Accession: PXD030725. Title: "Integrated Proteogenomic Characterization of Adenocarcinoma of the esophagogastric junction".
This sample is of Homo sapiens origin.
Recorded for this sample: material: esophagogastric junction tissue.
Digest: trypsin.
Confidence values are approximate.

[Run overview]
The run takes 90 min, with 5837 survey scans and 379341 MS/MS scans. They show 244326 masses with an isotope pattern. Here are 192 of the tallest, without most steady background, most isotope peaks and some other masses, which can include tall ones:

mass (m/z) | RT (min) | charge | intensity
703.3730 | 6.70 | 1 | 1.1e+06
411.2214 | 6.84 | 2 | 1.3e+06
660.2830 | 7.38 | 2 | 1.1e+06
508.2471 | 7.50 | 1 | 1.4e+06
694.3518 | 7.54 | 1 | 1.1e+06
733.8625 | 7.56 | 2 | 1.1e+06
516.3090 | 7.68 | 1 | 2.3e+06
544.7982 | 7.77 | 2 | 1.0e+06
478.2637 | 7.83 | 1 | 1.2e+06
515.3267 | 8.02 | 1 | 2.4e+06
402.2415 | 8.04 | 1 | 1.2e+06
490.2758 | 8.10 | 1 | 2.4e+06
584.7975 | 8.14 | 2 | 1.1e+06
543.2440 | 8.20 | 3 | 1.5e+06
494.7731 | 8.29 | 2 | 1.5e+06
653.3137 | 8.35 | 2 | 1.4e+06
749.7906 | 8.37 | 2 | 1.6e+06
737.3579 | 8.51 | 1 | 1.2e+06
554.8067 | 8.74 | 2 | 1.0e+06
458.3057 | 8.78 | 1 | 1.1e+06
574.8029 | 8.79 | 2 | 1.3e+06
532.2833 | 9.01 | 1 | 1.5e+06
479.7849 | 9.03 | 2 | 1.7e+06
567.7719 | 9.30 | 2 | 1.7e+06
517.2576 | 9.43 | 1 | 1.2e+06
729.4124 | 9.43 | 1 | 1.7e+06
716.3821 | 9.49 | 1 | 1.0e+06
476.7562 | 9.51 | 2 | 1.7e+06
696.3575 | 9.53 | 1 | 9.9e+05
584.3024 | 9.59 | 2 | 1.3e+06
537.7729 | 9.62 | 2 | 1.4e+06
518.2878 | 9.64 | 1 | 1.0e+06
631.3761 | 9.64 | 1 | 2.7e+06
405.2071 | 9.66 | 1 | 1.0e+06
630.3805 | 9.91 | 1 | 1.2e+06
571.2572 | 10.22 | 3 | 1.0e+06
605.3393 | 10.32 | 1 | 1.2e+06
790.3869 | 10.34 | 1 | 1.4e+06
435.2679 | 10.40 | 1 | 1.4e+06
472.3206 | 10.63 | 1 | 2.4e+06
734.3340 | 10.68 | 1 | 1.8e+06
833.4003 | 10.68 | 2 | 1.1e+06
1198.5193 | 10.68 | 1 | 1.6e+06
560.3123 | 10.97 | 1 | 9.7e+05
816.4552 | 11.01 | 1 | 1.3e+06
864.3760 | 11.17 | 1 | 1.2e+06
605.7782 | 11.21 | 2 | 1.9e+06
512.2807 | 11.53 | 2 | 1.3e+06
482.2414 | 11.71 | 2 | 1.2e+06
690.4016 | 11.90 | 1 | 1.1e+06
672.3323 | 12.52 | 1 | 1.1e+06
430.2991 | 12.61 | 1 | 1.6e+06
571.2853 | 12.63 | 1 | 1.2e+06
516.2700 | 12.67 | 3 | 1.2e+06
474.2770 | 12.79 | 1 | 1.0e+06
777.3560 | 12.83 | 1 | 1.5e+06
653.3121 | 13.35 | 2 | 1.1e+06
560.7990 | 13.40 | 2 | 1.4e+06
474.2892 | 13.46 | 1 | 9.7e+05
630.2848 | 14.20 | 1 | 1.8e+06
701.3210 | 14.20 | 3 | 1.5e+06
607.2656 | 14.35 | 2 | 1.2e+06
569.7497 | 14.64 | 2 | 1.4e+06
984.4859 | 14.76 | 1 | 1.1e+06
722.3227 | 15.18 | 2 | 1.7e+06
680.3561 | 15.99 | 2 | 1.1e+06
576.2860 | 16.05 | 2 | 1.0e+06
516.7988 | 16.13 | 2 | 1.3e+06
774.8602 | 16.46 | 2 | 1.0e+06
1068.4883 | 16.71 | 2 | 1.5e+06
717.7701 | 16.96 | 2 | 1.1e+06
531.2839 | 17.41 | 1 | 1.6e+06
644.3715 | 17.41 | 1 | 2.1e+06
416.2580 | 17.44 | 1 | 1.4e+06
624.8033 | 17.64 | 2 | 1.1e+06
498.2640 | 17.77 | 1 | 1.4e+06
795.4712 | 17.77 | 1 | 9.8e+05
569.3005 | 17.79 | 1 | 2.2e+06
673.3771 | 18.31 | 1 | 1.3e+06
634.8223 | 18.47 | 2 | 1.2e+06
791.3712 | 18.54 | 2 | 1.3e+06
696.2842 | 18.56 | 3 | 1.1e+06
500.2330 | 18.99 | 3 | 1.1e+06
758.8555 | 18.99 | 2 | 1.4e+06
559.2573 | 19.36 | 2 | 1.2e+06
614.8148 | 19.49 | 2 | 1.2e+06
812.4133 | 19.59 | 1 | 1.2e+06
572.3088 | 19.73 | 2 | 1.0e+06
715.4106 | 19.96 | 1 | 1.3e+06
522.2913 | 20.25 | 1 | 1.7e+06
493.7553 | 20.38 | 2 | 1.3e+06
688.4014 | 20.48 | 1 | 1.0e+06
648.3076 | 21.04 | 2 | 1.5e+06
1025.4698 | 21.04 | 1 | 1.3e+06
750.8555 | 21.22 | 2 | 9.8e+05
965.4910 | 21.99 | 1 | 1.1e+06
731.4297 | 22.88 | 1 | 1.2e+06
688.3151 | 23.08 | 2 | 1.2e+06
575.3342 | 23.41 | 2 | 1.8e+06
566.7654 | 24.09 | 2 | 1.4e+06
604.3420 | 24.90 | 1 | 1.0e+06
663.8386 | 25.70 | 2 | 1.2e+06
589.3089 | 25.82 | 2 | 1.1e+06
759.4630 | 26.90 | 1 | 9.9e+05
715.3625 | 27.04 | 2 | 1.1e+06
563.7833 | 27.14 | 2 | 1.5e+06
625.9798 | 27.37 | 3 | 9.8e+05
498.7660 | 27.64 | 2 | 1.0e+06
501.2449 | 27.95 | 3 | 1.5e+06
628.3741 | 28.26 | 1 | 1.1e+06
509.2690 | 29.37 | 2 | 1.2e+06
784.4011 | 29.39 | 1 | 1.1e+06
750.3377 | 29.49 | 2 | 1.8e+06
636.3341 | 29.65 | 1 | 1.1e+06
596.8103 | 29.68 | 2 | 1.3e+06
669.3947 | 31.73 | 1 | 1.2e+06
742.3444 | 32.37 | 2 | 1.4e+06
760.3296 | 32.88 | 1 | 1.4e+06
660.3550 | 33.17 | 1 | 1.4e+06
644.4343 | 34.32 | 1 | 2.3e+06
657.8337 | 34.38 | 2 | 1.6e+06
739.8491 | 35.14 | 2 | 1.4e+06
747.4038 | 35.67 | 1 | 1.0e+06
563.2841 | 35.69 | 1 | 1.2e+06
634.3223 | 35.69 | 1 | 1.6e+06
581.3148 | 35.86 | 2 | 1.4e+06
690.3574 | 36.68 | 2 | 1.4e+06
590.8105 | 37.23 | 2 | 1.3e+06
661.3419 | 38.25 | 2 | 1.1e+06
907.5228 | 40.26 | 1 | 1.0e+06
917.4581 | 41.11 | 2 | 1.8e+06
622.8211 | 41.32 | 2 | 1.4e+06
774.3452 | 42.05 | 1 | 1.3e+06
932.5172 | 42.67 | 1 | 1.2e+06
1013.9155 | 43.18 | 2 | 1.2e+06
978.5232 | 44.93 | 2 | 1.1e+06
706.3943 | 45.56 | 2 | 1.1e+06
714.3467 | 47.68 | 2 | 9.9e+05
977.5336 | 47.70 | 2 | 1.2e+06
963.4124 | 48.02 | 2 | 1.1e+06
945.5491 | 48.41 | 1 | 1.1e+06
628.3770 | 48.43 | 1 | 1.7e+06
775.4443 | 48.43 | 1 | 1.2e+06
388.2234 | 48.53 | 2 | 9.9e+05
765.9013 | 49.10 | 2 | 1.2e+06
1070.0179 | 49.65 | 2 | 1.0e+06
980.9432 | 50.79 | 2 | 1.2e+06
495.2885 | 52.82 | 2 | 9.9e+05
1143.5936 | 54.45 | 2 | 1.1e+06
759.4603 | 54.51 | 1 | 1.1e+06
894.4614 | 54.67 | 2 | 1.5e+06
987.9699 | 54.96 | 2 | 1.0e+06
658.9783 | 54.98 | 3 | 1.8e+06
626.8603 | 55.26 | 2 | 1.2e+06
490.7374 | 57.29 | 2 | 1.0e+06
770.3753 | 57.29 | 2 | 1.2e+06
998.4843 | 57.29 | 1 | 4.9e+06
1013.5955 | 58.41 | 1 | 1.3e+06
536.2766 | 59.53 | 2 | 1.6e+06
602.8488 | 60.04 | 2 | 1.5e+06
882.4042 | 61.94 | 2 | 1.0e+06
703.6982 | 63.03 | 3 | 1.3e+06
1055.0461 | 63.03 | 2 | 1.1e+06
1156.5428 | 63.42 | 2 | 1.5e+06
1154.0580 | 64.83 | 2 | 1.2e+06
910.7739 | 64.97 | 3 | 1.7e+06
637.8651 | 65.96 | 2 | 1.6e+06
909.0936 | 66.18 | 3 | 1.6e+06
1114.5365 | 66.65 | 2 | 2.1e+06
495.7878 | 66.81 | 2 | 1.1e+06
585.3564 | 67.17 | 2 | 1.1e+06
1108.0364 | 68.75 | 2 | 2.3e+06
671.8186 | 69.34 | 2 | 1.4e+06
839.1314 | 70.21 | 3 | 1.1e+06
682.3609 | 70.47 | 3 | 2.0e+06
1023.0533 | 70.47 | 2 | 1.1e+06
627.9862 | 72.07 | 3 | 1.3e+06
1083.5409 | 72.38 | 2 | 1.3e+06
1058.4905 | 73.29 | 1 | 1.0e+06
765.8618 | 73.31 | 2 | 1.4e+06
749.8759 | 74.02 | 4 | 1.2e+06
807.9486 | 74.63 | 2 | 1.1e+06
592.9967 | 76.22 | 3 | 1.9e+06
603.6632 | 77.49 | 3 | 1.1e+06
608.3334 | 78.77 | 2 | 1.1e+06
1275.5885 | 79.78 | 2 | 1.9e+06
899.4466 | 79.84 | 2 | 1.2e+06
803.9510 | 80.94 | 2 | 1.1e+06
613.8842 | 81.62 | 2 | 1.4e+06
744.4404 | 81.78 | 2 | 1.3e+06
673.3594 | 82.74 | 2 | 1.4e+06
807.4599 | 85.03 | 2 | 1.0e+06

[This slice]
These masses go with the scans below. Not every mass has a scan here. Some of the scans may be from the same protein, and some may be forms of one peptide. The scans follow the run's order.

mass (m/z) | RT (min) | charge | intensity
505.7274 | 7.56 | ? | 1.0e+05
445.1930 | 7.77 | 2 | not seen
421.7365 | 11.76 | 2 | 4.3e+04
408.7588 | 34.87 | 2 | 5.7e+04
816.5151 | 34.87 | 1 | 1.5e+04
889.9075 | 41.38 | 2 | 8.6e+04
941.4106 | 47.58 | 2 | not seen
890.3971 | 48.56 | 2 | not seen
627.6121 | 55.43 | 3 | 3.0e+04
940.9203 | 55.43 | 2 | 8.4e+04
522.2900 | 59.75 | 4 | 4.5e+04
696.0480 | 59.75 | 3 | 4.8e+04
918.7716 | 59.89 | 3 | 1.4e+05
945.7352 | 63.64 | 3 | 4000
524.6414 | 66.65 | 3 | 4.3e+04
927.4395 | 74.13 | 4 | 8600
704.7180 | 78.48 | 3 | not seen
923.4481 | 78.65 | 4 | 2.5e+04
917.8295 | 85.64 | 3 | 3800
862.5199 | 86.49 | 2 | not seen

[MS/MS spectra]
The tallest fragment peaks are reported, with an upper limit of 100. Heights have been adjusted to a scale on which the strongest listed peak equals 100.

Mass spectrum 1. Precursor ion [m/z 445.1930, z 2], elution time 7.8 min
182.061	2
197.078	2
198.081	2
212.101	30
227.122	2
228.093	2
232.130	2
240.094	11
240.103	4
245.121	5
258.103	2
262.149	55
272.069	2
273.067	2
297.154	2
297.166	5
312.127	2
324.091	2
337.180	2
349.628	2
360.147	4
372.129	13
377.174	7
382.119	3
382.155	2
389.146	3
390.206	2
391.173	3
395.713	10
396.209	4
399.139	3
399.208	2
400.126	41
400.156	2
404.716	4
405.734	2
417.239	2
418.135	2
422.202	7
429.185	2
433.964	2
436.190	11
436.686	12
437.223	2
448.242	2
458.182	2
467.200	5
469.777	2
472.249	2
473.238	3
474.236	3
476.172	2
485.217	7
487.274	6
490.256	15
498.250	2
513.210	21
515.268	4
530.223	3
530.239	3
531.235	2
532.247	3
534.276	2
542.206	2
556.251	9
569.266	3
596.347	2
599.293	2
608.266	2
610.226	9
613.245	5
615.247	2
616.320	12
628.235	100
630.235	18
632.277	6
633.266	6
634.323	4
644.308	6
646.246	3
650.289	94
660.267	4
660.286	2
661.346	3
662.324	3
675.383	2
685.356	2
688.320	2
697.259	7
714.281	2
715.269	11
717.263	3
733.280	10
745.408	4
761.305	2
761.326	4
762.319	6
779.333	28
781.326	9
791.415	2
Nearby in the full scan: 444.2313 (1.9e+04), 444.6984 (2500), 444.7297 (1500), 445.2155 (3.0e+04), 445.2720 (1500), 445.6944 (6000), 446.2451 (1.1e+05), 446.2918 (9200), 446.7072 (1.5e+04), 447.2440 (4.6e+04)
Possible identities:
  QE[Dehydrated]C[Carbamidomethyl]LDSR	55%
  something else	45%
Labelled peaks:
y2 262.149
y3 377.174
y4 490.256
y5 650.289
y6 761.326
b2 240.094
b3 400.126
b4 513.210
b5 628.235
b6 715.269
y2-NH3 245.121
y3-NH3 360.147
y4-H2O 472.249
y4-NH3 473.238
y5-H2O 632.277
y5-NH3 633.266
b3-H2O 382.119
b5-H2O 610.226
b6-H2O 697.259
a2 212.101
a3 372.129
a4 485.217
parent-H2O^2 436.190
parent-NH3^2 436.686
internal E[Dehydrated]C[Carbamidomethyl] 272.069
internal C[Carbamidomethyl]LD 389.146

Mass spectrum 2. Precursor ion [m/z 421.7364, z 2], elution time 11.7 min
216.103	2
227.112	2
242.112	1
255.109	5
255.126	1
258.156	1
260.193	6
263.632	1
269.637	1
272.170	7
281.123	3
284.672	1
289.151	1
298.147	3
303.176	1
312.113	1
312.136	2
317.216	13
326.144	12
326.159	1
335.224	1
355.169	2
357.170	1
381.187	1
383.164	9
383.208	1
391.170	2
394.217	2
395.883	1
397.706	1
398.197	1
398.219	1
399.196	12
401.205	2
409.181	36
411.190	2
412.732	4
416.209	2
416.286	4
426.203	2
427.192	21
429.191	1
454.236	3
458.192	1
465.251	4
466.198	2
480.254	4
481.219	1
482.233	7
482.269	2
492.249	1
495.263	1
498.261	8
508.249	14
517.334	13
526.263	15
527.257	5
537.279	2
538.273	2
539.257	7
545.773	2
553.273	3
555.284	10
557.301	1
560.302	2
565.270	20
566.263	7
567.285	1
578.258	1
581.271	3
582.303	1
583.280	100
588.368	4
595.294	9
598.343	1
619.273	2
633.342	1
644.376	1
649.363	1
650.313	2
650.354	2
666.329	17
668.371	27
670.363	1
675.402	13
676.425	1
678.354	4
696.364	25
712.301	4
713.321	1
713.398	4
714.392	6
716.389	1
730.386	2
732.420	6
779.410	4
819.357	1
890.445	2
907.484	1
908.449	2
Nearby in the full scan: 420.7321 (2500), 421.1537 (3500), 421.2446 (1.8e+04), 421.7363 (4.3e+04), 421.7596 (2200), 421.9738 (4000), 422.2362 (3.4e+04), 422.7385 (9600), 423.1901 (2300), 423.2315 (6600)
Possible identities: no peptide assigned

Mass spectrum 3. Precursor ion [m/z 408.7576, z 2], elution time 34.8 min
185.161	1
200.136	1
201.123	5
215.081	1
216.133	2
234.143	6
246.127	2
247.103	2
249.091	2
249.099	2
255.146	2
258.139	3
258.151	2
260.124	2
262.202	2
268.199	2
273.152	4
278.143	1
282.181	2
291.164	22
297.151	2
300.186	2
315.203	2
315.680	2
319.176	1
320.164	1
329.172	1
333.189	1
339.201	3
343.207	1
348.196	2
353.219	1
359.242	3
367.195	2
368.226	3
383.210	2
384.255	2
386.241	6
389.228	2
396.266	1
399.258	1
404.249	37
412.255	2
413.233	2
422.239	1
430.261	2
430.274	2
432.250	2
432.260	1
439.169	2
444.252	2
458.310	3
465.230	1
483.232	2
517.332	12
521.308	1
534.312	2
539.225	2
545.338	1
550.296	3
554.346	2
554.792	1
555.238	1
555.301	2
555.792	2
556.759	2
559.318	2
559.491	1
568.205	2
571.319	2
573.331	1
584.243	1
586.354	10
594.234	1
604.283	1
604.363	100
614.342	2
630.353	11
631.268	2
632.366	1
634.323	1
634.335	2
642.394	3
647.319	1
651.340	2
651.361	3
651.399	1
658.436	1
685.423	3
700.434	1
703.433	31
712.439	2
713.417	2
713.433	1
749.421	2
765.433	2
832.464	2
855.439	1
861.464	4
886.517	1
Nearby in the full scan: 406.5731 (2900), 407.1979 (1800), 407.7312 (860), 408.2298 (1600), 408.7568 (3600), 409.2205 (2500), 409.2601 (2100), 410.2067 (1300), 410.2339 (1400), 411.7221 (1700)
Possible identities:
  LVSLIGSK	95%
Labelled peaks:
y2 234.143
y3 291.164
y4 404.249
y5 517.332
y6 604.363
y7 703.433
b3 300.186
y2-H2O 216.133
y3-H2O 273.152
y4-H2O 386.241
y6-H2O 586.354
y7-H2O 685.423
b3-H2O 282.181
a2 185.161
internal SL 201.123

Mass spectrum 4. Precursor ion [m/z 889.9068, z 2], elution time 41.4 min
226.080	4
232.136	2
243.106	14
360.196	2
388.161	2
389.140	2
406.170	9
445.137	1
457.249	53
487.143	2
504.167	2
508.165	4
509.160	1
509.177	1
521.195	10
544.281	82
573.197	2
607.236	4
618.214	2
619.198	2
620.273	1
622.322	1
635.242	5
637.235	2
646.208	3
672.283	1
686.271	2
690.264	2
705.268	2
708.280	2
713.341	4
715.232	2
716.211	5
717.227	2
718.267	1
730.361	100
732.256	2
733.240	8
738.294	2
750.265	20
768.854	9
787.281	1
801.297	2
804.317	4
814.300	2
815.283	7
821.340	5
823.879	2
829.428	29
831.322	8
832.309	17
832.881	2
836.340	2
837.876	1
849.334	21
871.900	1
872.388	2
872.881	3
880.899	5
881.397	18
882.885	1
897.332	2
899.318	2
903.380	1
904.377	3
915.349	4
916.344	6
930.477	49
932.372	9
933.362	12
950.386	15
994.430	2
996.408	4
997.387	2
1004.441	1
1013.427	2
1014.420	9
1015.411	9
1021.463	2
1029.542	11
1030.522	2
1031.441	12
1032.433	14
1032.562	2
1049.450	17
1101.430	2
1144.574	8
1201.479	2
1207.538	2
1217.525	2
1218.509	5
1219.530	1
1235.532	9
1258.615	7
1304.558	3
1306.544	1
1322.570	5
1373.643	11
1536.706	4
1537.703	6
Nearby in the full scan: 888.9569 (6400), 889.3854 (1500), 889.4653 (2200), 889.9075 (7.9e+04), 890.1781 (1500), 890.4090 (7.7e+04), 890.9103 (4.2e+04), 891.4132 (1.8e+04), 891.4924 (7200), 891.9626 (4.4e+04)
Possible identities:
  NQYDNDVTVWSPQGR	99%
Labelled peaks:
y2 232.136
y3 360.196
y4 457.249
y5 544.281
y6 730.361
y7 829.428
y8 930.477
y9 1029.542
y10 1144.574
y11 1258.615
y12 1373.643
y13 1536.706
y13^2 768.854
y14^2 832.881
b2 243.106
b3 406.170
b4 521.195
b5 635.242
b6 750.265
b7 849.334
b8 950.386
b9 1049.450
b10 1235.532
b11 1322.570
y6-NH3 713.341
y14-H2O^2 823.879
b2-NH3 226.080
b3-H2O 388.161
b3-NH3 389.140
b4-NH3 504.167
b5-NH3 618.214
b6-H2O 732.256
b6-NH3 733.240
b7-H2O 831.322
b7-NH3 832.309
b8-H2O 932.372
b8-NH3 933.362
b9-H2O 1031.441
b9-NH3 1032.433
b10-H2O 1217.525
b10-NH3 1218.509
b11-H2O 1304.558
a7 821.340
a10 1207.538
parent-H2O^2 880.899
parent-NH3^2 881.397
internal YDND 508.165
y13+i 1537.703

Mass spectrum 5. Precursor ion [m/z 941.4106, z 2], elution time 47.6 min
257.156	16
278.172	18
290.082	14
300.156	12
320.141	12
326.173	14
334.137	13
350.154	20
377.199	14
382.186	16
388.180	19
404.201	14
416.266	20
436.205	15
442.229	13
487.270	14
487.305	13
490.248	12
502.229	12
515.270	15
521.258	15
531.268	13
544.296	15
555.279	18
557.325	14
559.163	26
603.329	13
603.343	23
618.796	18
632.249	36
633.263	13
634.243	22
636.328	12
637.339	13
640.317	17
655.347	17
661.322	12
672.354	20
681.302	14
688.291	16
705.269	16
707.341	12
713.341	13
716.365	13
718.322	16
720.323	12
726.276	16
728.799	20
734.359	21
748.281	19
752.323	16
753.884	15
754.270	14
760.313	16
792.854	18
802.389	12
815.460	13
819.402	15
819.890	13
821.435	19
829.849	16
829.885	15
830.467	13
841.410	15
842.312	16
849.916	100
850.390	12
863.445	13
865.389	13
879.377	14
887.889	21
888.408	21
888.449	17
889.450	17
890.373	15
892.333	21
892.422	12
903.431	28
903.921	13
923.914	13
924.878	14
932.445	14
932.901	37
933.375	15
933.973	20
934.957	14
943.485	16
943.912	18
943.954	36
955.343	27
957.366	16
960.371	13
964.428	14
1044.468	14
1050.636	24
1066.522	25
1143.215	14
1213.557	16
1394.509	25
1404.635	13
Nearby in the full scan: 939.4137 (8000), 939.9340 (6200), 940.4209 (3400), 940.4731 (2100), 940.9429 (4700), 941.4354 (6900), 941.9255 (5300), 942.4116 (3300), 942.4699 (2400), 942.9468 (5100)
Possible identities:
  HMSEFMEC[Carbamidomethyl]NLN[Deamidated]ELVK	30%
  something else	70%
Labelled peaks:
y5 603.329
y7 830.467
b5 632.249
b7 892.333
b11 1394.509
parent-NH3^2 932.901

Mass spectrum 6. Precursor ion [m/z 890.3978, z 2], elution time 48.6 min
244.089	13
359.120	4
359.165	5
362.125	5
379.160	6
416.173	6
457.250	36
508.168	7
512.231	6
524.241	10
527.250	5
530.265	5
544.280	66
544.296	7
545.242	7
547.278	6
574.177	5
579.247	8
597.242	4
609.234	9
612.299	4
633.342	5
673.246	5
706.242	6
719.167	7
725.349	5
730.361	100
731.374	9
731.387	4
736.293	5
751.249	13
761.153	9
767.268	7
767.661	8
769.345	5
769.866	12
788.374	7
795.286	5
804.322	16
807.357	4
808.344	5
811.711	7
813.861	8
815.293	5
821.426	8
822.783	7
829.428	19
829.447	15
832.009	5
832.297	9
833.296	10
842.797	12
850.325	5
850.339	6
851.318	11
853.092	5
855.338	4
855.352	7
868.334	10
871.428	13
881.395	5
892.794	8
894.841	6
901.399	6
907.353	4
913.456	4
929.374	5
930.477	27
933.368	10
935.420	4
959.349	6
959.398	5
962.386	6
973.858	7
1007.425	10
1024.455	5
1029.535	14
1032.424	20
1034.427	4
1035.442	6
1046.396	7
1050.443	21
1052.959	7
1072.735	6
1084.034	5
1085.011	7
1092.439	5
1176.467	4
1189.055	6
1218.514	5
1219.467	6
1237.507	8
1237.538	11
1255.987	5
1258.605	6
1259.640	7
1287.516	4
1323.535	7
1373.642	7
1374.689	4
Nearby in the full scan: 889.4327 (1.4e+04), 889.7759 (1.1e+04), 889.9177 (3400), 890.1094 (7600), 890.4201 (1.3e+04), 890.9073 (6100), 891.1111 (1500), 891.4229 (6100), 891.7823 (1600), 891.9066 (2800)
Against scan 4, this peptide measures about 0.98 Da heavier. The peaks in common include scan 4's y4, y5, y6, y7, y8, y9, y11 and y12. Shifted by that mass: scan 4's b2 to 244.089, b6 to 751.249, b7 to 850.325, b9 to 1050.443, b11 to 1323.535.
Possible identities:
  N[Deamidated]QYDNDVTVWSPQGR	90%
  NQ[Deamidated]YDNDVTVWSPQGR	5%
The site of the modification is ambiguous.
Labelled peaks for the first candidate:
y4 457.250
y5 544.280
y6 730.361
y7 829.428
y8 930.477
y9 1029.535
y11 1258.605
y12 1373.642
b2 244.089
b6 751.249
b7 850.325
b9 1050.443
b11 1323.535
y5-NH3 527.250
y8-NH3 913.456
b7-H2O 832.297
b7-NH3 833.296
b8-H2O 933.368
b9-H2O 1032.424
b10-H2O 1218.514
b10-NH3 1219.467
a3 379.160
parent-H2O^2 881.395
internal YDND 508.168

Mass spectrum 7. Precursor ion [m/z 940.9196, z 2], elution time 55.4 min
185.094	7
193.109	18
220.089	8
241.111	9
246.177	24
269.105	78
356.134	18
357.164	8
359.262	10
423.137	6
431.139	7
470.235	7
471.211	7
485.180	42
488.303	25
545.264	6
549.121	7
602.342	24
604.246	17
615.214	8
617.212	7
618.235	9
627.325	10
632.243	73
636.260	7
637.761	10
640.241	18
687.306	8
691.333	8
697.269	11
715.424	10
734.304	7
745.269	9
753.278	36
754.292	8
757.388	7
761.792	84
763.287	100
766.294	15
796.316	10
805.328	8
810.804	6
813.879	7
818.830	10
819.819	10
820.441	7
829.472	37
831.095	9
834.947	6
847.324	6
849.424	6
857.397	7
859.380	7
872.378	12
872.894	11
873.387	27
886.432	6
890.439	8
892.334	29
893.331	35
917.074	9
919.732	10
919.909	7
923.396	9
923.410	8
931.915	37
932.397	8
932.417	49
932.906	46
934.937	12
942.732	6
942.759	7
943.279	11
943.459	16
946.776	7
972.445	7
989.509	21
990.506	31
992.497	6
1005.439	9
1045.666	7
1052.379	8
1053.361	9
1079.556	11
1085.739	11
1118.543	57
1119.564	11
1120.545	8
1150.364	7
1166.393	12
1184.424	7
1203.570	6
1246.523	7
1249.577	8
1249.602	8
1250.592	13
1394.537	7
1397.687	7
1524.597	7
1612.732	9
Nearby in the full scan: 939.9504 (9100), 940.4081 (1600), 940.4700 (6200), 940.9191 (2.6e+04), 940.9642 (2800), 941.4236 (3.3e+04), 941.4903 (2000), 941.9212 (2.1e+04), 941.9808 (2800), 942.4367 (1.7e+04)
Possible identities:
  HMSEFMEC[Carbamidomethyl]NLNELVK	99%
Labelled peaks:
y2 246.177
y3 359.262
y4 488.303
y5 602.342
y6 715.424
y7 829.472
y8 989.509
y9 1118.543
y10 1249.602
y13 1612.732
y14^2 872.378
b2 269.105
b3 356.134
b4 485.180
b5 632.243
b6 763.287
b7 892.334
b8 1052.379
b9 1166.393
b10^2 640.241
b11^2 697.269
b12^2 761.792
b6-H2O 745.269
b12-NH3^2 753.278
a2 241.111
parent-H2O^2 931.915
parent-NH3^2 932.417

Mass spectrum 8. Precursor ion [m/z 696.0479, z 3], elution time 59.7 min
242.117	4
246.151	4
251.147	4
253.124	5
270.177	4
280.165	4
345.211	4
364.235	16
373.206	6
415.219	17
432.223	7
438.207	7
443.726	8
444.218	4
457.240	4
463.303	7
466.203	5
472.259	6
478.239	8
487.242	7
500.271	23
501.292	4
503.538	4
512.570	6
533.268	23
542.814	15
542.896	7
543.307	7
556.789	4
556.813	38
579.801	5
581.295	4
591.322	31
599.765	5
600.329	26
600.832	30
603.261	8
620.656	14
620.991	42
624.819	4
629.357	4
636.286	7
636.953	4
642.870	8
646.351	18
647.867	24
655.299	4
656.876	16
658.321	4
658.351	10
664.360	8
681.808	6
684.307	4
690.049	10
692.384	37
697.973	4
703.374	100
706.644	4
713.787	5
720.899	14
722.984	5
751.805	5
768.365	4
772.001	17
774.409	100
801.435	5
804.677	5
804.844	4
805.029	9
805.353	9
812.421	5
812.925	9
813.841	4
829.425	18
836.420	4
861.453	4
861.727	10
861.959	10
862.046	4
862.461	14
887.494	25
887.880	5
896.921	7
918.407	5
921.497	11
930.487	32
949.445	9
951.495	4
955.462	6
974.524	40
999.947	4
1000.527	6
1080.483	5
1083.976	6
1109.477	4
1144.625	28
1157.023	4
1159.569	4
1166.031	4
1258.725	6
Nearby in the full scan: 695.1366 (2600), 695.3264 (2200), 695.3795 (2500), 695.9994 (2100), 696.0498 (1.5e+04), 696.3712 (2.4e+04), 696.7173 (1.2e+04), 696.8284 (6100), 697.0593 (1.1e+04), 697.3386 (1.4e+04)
Possible identities:
  ILHVDNHIGISIAGLTADAR	99%
Labelled peaks:
y4 432.223
y5 533.268
y6 646.351
y7 703.374
y8 774.409
y9 887.494
y10 974.524
y12 1144.625
y13^2 629.357
y16^2 812.421
y17^2 861.959
y18^2 930.487
b3 364.235
b4 463.303
b7 829.425
b7^2 415.219
b9^2 500.271
b10^2 556.813
b11^2 600.329
b12^2 656.876
b14^2 720.899
b11-H2O^2 591.322
b12-H2O^2 647.867
a7 801.435
parent-H2O^3 690.049
internal HVDN 466.203
b11^2+i 600.832
y16^2+i 812.925
y17^2+i 862.461

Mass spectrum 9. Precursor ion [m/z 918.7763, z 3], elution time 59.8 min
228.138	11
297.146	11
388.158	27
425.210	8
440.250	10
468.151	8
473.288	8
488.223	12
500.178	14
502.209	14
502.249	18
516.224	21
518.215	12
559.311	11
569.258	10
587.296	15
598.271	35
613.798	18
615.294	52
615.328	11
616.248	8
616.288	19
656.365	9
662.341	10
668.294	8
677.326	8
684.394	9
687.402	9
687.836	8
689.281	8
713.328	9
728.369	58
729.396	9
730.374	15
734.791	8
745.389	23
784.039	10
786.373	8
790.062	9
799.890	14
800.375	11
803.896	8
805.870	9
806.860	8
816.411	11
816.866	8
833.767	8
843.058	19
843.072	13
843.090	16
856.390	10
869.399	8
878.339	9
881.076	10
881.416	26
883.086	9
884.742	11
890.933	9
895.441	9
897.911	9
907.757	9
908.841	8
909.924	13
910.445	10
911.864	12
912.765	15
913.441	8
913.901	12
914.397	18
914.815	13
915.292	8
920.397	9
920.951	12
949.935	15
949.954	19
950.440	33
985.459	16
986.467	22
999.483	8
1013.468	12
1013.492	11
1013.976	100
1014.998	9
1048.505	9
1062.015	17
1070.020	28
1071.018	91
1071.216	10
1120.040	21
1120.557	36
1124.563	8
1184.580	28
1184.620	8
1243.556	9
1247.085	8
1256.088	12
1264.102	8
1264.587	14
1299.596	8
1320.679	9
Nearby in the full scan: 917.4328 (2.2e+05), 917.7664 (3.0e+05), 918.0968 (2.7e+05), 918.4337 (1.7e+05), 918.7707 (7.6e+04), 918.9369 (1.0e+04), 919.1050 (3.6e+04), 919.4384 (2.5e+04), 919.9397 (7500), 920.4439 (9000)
Possible identities:
  VYMGHGGKPWVSDFSHPHYLAGRR	60%
  something else	40%
Labelled peaks:
y12^2 728.369
y11-NH3^2 662.341

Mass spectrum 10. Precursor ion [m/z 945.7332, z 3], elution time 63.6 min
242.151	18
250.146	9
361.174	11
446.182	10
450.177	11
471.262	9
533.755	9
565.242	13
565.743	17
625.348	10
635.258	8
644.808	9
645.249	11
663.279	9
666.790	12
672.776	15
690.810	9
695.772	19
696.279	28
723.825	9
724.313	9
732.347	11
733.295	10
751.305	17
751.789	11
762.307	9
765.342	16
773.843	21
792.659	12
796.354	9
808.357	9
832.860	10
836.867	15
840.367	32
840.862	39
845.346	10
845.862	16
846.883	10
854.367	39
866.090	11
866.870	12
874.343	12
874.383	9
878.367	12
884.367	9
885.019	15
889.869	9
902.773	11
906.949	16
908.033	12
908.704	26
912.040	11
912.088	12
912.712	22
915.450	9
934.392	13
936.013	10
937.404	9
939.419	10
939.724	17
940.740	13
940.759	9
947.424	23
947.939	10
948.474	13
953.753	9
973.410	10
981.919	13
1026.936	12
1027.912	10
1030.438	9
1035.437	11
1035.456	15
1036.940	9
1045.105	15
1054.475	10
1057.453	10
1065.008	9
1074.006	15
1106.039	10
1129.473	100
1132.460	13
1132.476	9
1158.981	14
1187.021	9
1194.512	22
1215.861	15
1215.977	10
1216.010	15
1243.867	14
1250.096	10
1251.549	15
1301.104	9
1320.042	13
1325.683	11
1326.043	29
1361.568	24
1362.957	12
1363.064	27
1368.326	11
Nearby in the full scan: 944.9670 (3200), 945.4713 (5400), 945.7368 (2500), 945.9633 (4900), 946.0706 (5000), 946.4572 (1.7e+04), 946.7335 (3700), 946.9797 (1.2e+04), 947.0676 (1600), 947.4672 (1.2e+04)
Possible identities:
  IAGYDDMGPHIFQTC[Carbamidomethyl]PSANYFDC[Carbamidomethyl]R	99%
Labelled peaks:
y3 450.177
y6 874.343
y9 1129.473
y9^2 565.242
y10^2 645.249
y11^2 695.772
y14^2 889.869
y17^2 1035.456
y20^2 1216.010
y22^2 1326.043
y22^3 884.367
y23^2 1361.568
b3 242.151
b6 635.258
b10 1057.453
b14^2 773.843
y12-NH3^2 751.305
y17-NH3^2 1026.936
b14-NH3^2 765.342
b15-NH3^2 845.346
b17-NH3^2 937.404
parent-H2O^3 939.724
y9^2+i 565.743
y11^2+i 696.279

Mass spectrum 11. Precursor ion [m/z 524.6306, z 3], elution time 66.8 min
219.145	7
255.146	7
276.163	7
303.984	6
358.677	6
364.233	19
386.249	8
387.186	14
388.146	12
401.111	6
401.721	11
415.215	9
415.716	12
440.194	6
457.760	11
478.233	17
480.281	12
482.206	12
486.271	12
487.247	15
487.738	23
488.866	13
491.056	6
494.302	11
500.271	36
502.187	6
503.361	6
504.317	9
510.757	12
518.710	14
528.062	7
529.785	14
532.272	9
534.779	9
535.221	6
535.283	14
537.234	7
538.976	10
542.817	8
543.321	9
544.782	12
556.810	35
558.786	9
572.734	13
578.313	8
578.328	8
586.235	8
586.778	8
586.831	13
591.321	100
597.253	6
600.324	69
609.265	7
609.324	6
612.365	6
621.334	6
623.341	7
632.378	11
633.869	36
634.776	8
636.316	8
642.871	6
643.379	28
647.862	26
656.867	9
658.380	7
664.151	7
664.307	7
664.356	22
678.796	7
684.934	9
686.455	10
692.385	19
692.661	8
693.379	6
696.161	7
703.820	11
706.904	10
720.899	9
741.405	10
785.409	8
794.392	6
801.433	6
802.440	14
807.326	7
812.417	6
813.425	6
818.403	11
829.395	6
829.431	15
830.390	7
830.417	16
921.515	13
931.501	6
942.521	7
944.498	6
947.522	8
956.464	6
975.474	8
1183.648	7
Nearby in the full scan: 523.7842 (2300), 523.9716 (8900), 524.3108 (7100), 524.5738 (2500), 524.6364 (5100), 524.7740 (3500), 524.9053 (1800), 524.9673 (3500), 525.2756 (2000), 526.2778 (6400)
Compared with scan 8, this peptide measures about 514.25 Da lighter. The peaks in common include that scan's b3, b7, b7^2, b9^2, b10^2, b11^2, b12^2 and b14^2.
Possible identities:
  ILHVDNHIGISIAGL	99%
Labelled peaks:
b3 364.233
b5 578.328
b6 692.385
b7 829.431
b7^2 415.215
b8 942.521
b9^2 500.271
b10^2 556.810
b11^2 600.324
b12^2 656.867
b14^2 720.899
y7-H2O 612.365
y13-H2O^2 664.356
b7-NH3 812.417
b11-H2O^2 591.321
b12-H2O^2 647.862
a7 801.433
b7-NH3+i 813.425

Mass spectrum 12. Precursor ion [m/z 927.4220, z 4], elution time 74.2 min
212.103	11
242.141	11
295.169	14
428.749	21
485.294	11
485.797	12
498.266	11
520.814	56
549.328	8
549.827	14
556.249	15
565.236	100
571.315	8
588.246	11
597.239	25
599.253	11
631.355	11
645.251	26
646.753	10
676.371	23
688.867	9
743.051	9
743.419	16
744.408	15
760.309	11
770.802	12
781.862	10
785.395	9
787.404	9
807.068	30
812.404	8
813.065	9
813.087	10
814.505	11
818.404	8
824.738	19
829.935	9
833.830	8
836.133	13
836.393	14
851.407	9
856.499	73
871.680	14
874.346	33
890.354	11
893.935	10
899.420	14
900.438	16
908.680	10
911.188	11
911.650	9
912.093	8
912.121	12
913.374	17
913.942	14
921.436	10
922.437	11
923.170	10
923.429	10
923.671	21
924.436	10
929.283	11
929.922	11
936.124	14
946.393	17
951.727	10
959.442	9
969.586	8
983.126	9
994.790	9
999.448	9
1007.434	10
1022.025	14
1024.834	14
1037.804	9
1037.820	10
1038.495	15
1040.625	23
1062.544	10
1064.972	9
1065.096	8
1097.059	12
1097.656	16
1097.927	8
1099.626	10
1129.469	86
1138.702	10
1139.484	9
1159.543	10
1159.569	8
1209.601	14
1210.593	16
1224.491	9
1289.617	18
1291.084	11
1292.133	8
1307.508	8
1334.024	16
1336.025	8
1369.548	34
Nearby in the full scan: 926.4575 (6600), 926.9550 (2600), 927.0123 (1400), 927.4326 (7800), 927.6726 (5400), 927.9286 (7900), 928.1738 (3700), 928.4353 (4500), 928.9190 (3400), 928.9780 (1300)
Against scan 10, this peptide measures about 871.48 Da heavier. The peaks in common include that scan's y6, y9, y9^2 and y10^2. Moved by the same mass, divided by the ion's charge: scan 10's b14^2 to 1209.601 (b22^2 here).
Possible identities:
  RPYGVGLLIAGYDDM[Oxidation]GPHIFQTC[Carbamidomethyl]PSANYFDC[Carbamidomethyl]R	90%
Labelled peaks:
y4 597.239
y5 760.309
y6 874.346
y9 1129.469
y9^2 565.236
y10^2 645.251
y22^2 1334.024
y23^2 1369.548
y23^3 913.374
b7 743.419
b8 856.499
b8^2 428.749
b9 969.586
b9^2 485.294
b10 1040.625
b10^2 520.814
b11 1097.656
b11^2 549.328
b22^2 1209.601
b23^2 1289.617
b25^3 921.436
b27^3 983.126
parent-NH3^4 923.170
b9^2+i 485.797
parent-NH3^4+i 923.429

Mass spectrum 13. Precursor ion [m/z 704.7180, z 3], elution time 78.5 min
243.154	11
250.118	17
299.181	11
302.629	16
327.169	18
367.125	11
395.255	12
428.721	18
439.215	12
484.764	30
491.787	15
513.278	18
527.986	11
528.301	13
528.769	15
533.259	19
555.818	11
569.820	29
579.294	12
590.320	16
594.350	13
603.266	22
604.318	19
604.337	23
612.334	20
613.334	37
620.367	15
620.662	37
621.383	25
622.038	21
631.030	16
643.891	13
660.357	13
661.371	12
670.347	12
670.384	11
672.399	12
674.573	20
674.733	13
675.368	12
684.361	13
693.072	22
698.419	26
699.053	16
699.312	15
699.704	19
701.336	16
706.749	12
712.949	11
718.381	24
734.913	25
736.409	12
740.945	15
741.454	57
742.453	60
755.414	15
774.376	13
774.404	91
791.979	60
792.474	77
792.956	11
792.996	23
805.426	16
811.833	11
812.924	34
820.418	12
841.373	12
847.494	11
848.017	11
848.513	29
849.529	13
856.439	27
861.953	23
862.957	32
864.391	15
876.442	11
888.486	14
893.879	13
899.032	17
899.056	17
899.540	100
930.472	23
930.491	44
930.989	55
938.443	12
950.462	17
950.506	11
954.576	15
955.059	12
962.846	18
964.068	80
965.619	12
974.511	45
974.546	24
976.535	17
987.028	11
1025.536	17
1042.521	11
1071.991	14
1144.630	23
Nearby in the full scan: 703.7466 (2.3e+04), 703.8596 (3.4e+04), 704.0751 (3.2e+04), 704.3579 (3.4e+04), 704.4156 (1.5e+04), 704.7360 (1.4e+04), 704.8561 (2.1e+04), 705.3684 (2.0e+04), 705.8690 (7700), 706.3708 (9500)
Compared with scan 8, the neutral mass is about 26.01 Da heavier. Recurring here: that scan's y5, y8, y10, y12, y17^2 and y18^2. Shifted by that mass, divided by the ion's charge: that scan's b9^2 to 513.278, b10^2 to 569.820, b11^2 to 613.334.
Possible identities:
  [Delta:H(2)C(2)]-ILHVDNHIGISIAGLTADAR	75%
  something else	25%
Labelled peaks:
y5 533.259
y8 774.404
y10 974.511
y12 1144.630
y17^2 861.953
y18^2 930.491
y19^2 987.028
b5 604.337
b6 718.381
b8^2 484.764
b9 1025.536
b9^2 513.278
b10^2 569.820
b11^2 613.334
y13-H2O^2 620.367
b8-H2O 950.506
b11-H2O^2 604.318
b12-NH3^2 661.371
parent-NH3^3 699.053
y18^2+i 930.989

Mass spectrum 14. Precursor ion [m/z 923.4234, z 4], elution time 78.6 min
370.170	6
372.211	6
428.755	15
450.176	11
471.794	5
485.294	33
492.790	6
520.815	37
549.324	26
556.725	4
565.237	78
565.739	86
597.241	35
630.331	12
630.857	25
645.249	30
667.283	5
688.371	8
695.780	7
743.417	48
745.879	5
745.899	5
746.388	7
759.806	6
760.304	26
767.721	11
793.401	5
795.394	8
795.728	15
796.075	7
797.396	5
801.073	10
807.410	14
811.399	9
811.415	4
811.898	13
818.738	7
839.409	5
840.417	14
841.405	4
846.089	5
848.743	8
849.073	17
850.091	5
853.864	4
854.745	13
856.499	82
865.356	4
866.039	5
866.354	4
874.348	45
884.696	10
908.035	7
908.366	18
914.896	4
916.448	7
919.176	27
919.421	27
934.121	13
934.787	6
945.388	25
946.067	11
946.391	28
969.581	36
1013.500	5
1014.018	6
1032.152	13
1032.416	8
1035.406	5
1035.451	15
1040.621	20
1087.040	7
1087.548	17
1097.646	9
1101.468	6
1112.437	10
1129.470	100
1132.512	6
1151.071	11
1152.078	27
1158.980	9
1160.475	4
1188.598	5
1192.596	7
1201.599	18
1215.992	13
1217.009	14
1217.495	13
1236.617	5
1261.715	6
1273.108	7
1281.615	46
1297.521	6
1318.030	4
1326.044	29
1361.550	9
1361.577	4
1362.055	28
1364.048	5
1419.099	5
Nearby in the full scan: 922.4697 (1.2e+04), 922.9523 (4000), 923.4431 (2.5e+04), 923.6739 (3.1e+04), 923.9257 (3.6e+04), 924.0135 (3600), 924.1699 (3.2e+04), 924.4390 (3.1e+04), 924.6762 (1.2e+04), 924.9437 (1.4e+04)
Relative to scan 12, this peptide measures about 15.99 Da lighter. Shared peaks include that scan's b11, b11^2, y4, y5, y6, y9, y9^2 and y10^2. Moved by the same mass, divided by the ion's charge: scan 12's b22^2 to 1201.599, b23^2 to 1281.615, y22^2 to 1326.044, y23^2 to 1361.550, y23^3 to 908.035.
Possible identities:
  RPYGVGLLIAGYDDMGPHIFQTC[Carbamidomethyl]PSANYFDC[Carbamidomethyl]R	99%
Labelled peaks:
y3 450.176
y4 597.241
y5 760.304
y6 874.348
y7 945.388
y8 1032.416
y9 1129.470
y9^2 565.237
y10^2 645.249
y11^2 695.780
y12^2 759.806
y17^2 1035.451
y20^2 1215.992
y21^2 1297.521
y21^3 865.356
y22^2 1326.044
y23^2 1361.550
y23^3 908.035
b6 630.331
b7 743.417
b7^2 372.211
b8 856.499
b8^2 428.755
b9 969.581
b9^2 485.294
b10 1040.621
b10^2 520.815
b11 1097.646
b11^2 549.324
b12^2 630.857
b13^2 688.371
b14^2 745.879
b15^2 811.399
b19^2 1013.500
b20^2 1087.040
b21^2 1151.071
b21^3 767.721
b22^2 1201.599
b23^2 1281.615
b23^3 854.745
b28^3 1032.152
y9-NH3 1112.437
y9-NH3^2 556.725
b22-H2O^2 1192.596
b23-NH3^2 1273.108
parent-NH3^4 919.176
internal PSAN 370.170
y9^2+i 565.739
b14^2+i 746.388
b15^2+i 811.898
y23^3+i 908.366
parent-NH3^4+i 919.421
y7+i 946.391
b20^2+i 1087.548

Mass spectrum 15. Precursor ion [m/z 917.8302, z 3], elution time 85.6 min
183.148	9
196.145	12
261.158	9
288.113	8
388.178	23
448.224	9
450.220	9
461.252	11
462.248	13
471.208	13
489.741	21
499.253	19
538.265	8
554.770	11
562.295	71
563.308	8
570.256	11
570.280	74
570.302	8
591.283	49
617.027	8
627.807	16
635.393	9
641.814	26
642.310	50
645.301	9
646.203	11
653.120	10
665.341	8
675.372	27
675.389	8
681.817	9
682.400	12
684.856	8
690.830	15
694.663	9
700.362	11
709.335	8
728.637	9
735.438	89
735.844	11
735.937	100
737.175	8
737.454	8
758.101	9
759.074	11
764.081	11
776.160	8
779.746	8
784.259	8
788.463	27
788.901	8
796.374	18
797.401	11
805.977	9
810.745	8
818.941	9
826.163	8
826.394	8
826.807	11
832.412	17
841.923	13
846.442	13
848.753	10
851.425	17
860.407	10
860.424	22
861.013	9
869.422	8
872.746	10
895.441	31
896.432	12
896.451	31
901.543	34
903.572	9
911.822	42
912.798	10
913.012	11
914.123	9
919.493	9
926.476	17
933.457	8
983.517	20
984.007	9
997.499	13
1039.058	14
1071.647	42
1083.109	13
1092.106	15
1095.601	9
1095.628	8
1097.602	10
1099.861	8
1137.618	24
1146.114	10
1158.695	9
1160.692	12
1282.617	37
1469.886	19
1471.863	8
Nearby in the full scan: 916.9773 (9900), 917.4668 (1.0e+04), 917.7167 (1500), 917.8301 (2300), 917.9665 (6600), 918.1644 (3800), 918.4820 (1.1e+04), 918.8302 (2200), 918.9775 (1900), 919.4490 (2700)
Possible identities:
  HFWVPEVTQGTPLTSGLLLLTWQK	99%
Labelled peaks:
y3 461.252
y4 562.295
y5 675.389
y6 788.463
y7 901.543
y9 1071.647
y10 1158.695
y13 1469.886
y13^2 735.438
b3 471.208
b4 570.280
b6 796.374
b7 895.441
b7^2 448.224
b10^2 591.283
b11 1282.617
b11^2 641.814
b14^2 797.401
b16^2 869.422
b19^2 1039.058
b20^2 1095.601
b21^2 1146.114
y20-NH3^2 1083.109
b8-H2O^2 489.741
b12-NH3^2 681.817
b14-NH3^2 788.901
b15-NH3^2 832.412
b16-H2O^2 860.424
b21-NH3^2 1137.618
parent-H2O^3 911.822
internal TQGT 388.178
y13^2+i 735.937
b7+i 896.451

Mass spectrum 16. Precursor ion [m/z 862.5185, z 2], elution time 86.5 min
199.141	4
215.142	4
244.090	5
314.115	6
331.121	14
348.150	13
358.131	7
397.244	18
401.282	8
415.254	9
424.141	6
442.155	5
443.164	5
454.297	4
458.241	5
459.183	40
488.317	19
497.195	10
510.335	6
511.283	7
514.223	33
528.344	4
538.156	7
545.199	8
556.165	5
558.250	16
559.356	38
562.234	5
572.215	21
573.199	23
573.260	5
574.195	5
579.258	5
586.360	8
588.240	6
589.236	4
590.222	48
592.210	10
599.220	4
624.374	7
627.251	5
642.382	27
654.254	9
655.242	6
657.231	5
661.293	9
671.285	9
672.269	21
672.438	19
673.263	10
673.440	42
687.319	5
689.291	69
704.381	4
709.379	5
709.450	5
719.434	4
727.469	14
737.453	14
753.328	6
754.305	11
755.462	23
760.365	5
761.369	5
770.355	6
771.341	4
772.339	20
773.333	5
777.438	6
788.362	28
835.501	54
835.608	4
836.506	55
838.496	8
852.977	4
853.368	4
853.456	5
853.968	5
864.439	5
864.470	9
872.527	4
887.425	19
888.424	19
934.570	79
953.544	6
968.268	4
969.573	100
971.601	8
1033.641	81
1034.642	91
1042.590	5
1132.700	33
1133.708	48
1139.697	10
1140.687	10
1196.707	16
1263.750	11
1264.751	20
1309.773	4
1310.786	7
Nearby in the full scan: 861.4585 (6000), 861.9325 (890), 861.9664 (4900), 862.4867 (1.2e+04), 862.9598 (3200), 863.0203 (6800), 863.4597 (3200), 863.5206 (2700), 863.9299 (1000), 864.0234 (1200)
Possible identities:
  TLLSLGGLPPLTGFLPK	60%
  something else	40%
Labelled peaks:
y8 872.527
y9 969.573
y11 1139.697
y12 1196.707
y13 1309.773
b2 215.142
b4 415.254
b5 528.344
b7 642.382
b8 755.462
b4-H2O 397.244
b5-H2O 510.335
b7-H2O 624.374
b8-H2O 737.453
a8 727.469

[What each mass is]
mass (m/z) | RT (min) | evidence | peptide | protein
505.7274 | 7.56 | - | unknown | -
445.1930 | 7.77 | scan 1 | QE[Dehydrated]C[Carbamidomethyl]LDSR (uncertain) | PSMA1, if the peptide is right
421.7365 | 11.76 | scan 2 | unknown | -
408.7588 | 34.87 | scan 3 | LVSLIGSK | PSMA1
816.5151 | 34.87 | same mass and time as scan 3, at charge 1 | LVSLIGSK | PSMA1
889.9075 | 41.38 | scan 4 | NQYDNDVTVWSPQGR | PSMA1
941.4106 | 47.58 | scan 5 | HMSEFMEC[Carbamidomethyl]NLN[Deamidated]ELVK (only a guess) | PSMA1, if the peptide is right
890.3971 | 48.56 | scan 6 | N[Deamidated]QYDNDVTVWSPQGR (site uncertain) | PSMA1
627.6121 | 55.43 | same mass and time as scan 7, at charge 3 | HMSEFMEC[Carbamidomethyl]NLNELVK | PSMA1
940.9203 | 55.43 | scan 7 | HMSEFMEC[Carbamidomethyl]NLNELVK | PSMA1
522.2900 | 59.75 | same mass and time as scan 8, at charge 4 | ILHVDNHIGISIAGLTADAR | PSMA1
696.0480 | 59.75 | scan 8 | ILHVDNHIGISIAGLTADAR | PSMA1
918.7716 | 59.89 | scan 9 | VYMGHGGKPWVSDFSHPHYLAGRR (uncertain) | -
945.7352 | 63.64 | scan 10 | IAGYDDMGPHIFQTC[Carbamidomethyl]PSANYFDC[Carbamidomethyl]R | PSMA1
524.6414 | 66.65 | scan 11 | ILHVDNHIGISIAGL | PSMA1
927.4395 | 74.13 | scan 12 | RPYGVGLLIAGYDDM[Oxidation]GPHIFQTC[Carbamidomethyl]PSANYFDC[Carbamidomethyl]R | PSMA1
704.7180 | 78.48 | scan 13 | [Delta:H(2)C(2)]-ILHVDNHIGISIAGLTADAR (uncertain) | PSMA1, if the peptide is right
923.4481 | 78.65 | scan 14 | RPYGVGLLIAGYDDMGPHIFQTC[Carbamidomethyl]PSANYFDC[Carbamidomethyl]R | PSMA1
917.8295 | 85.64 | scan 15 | HFWVPEVTQGTPLTSGLLLLTWQK | MT-ND2
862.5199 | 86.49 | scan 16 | TLLSLGGLPPLTGFLPK (uncertain) | MT-ND2, if the peptide is right

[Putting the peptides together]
- Scans 3, 4, 6, 7, 8, 10, 11, 12 and 14: 7 peptides of Proteasome subunit alpha type-1 (PSMA1, P25786). These scans cover residues 4-18, 63-82, 108-115, 126-157 and 175-189 of its 263 residues. Scans 1, 5 and 13 may belong here too.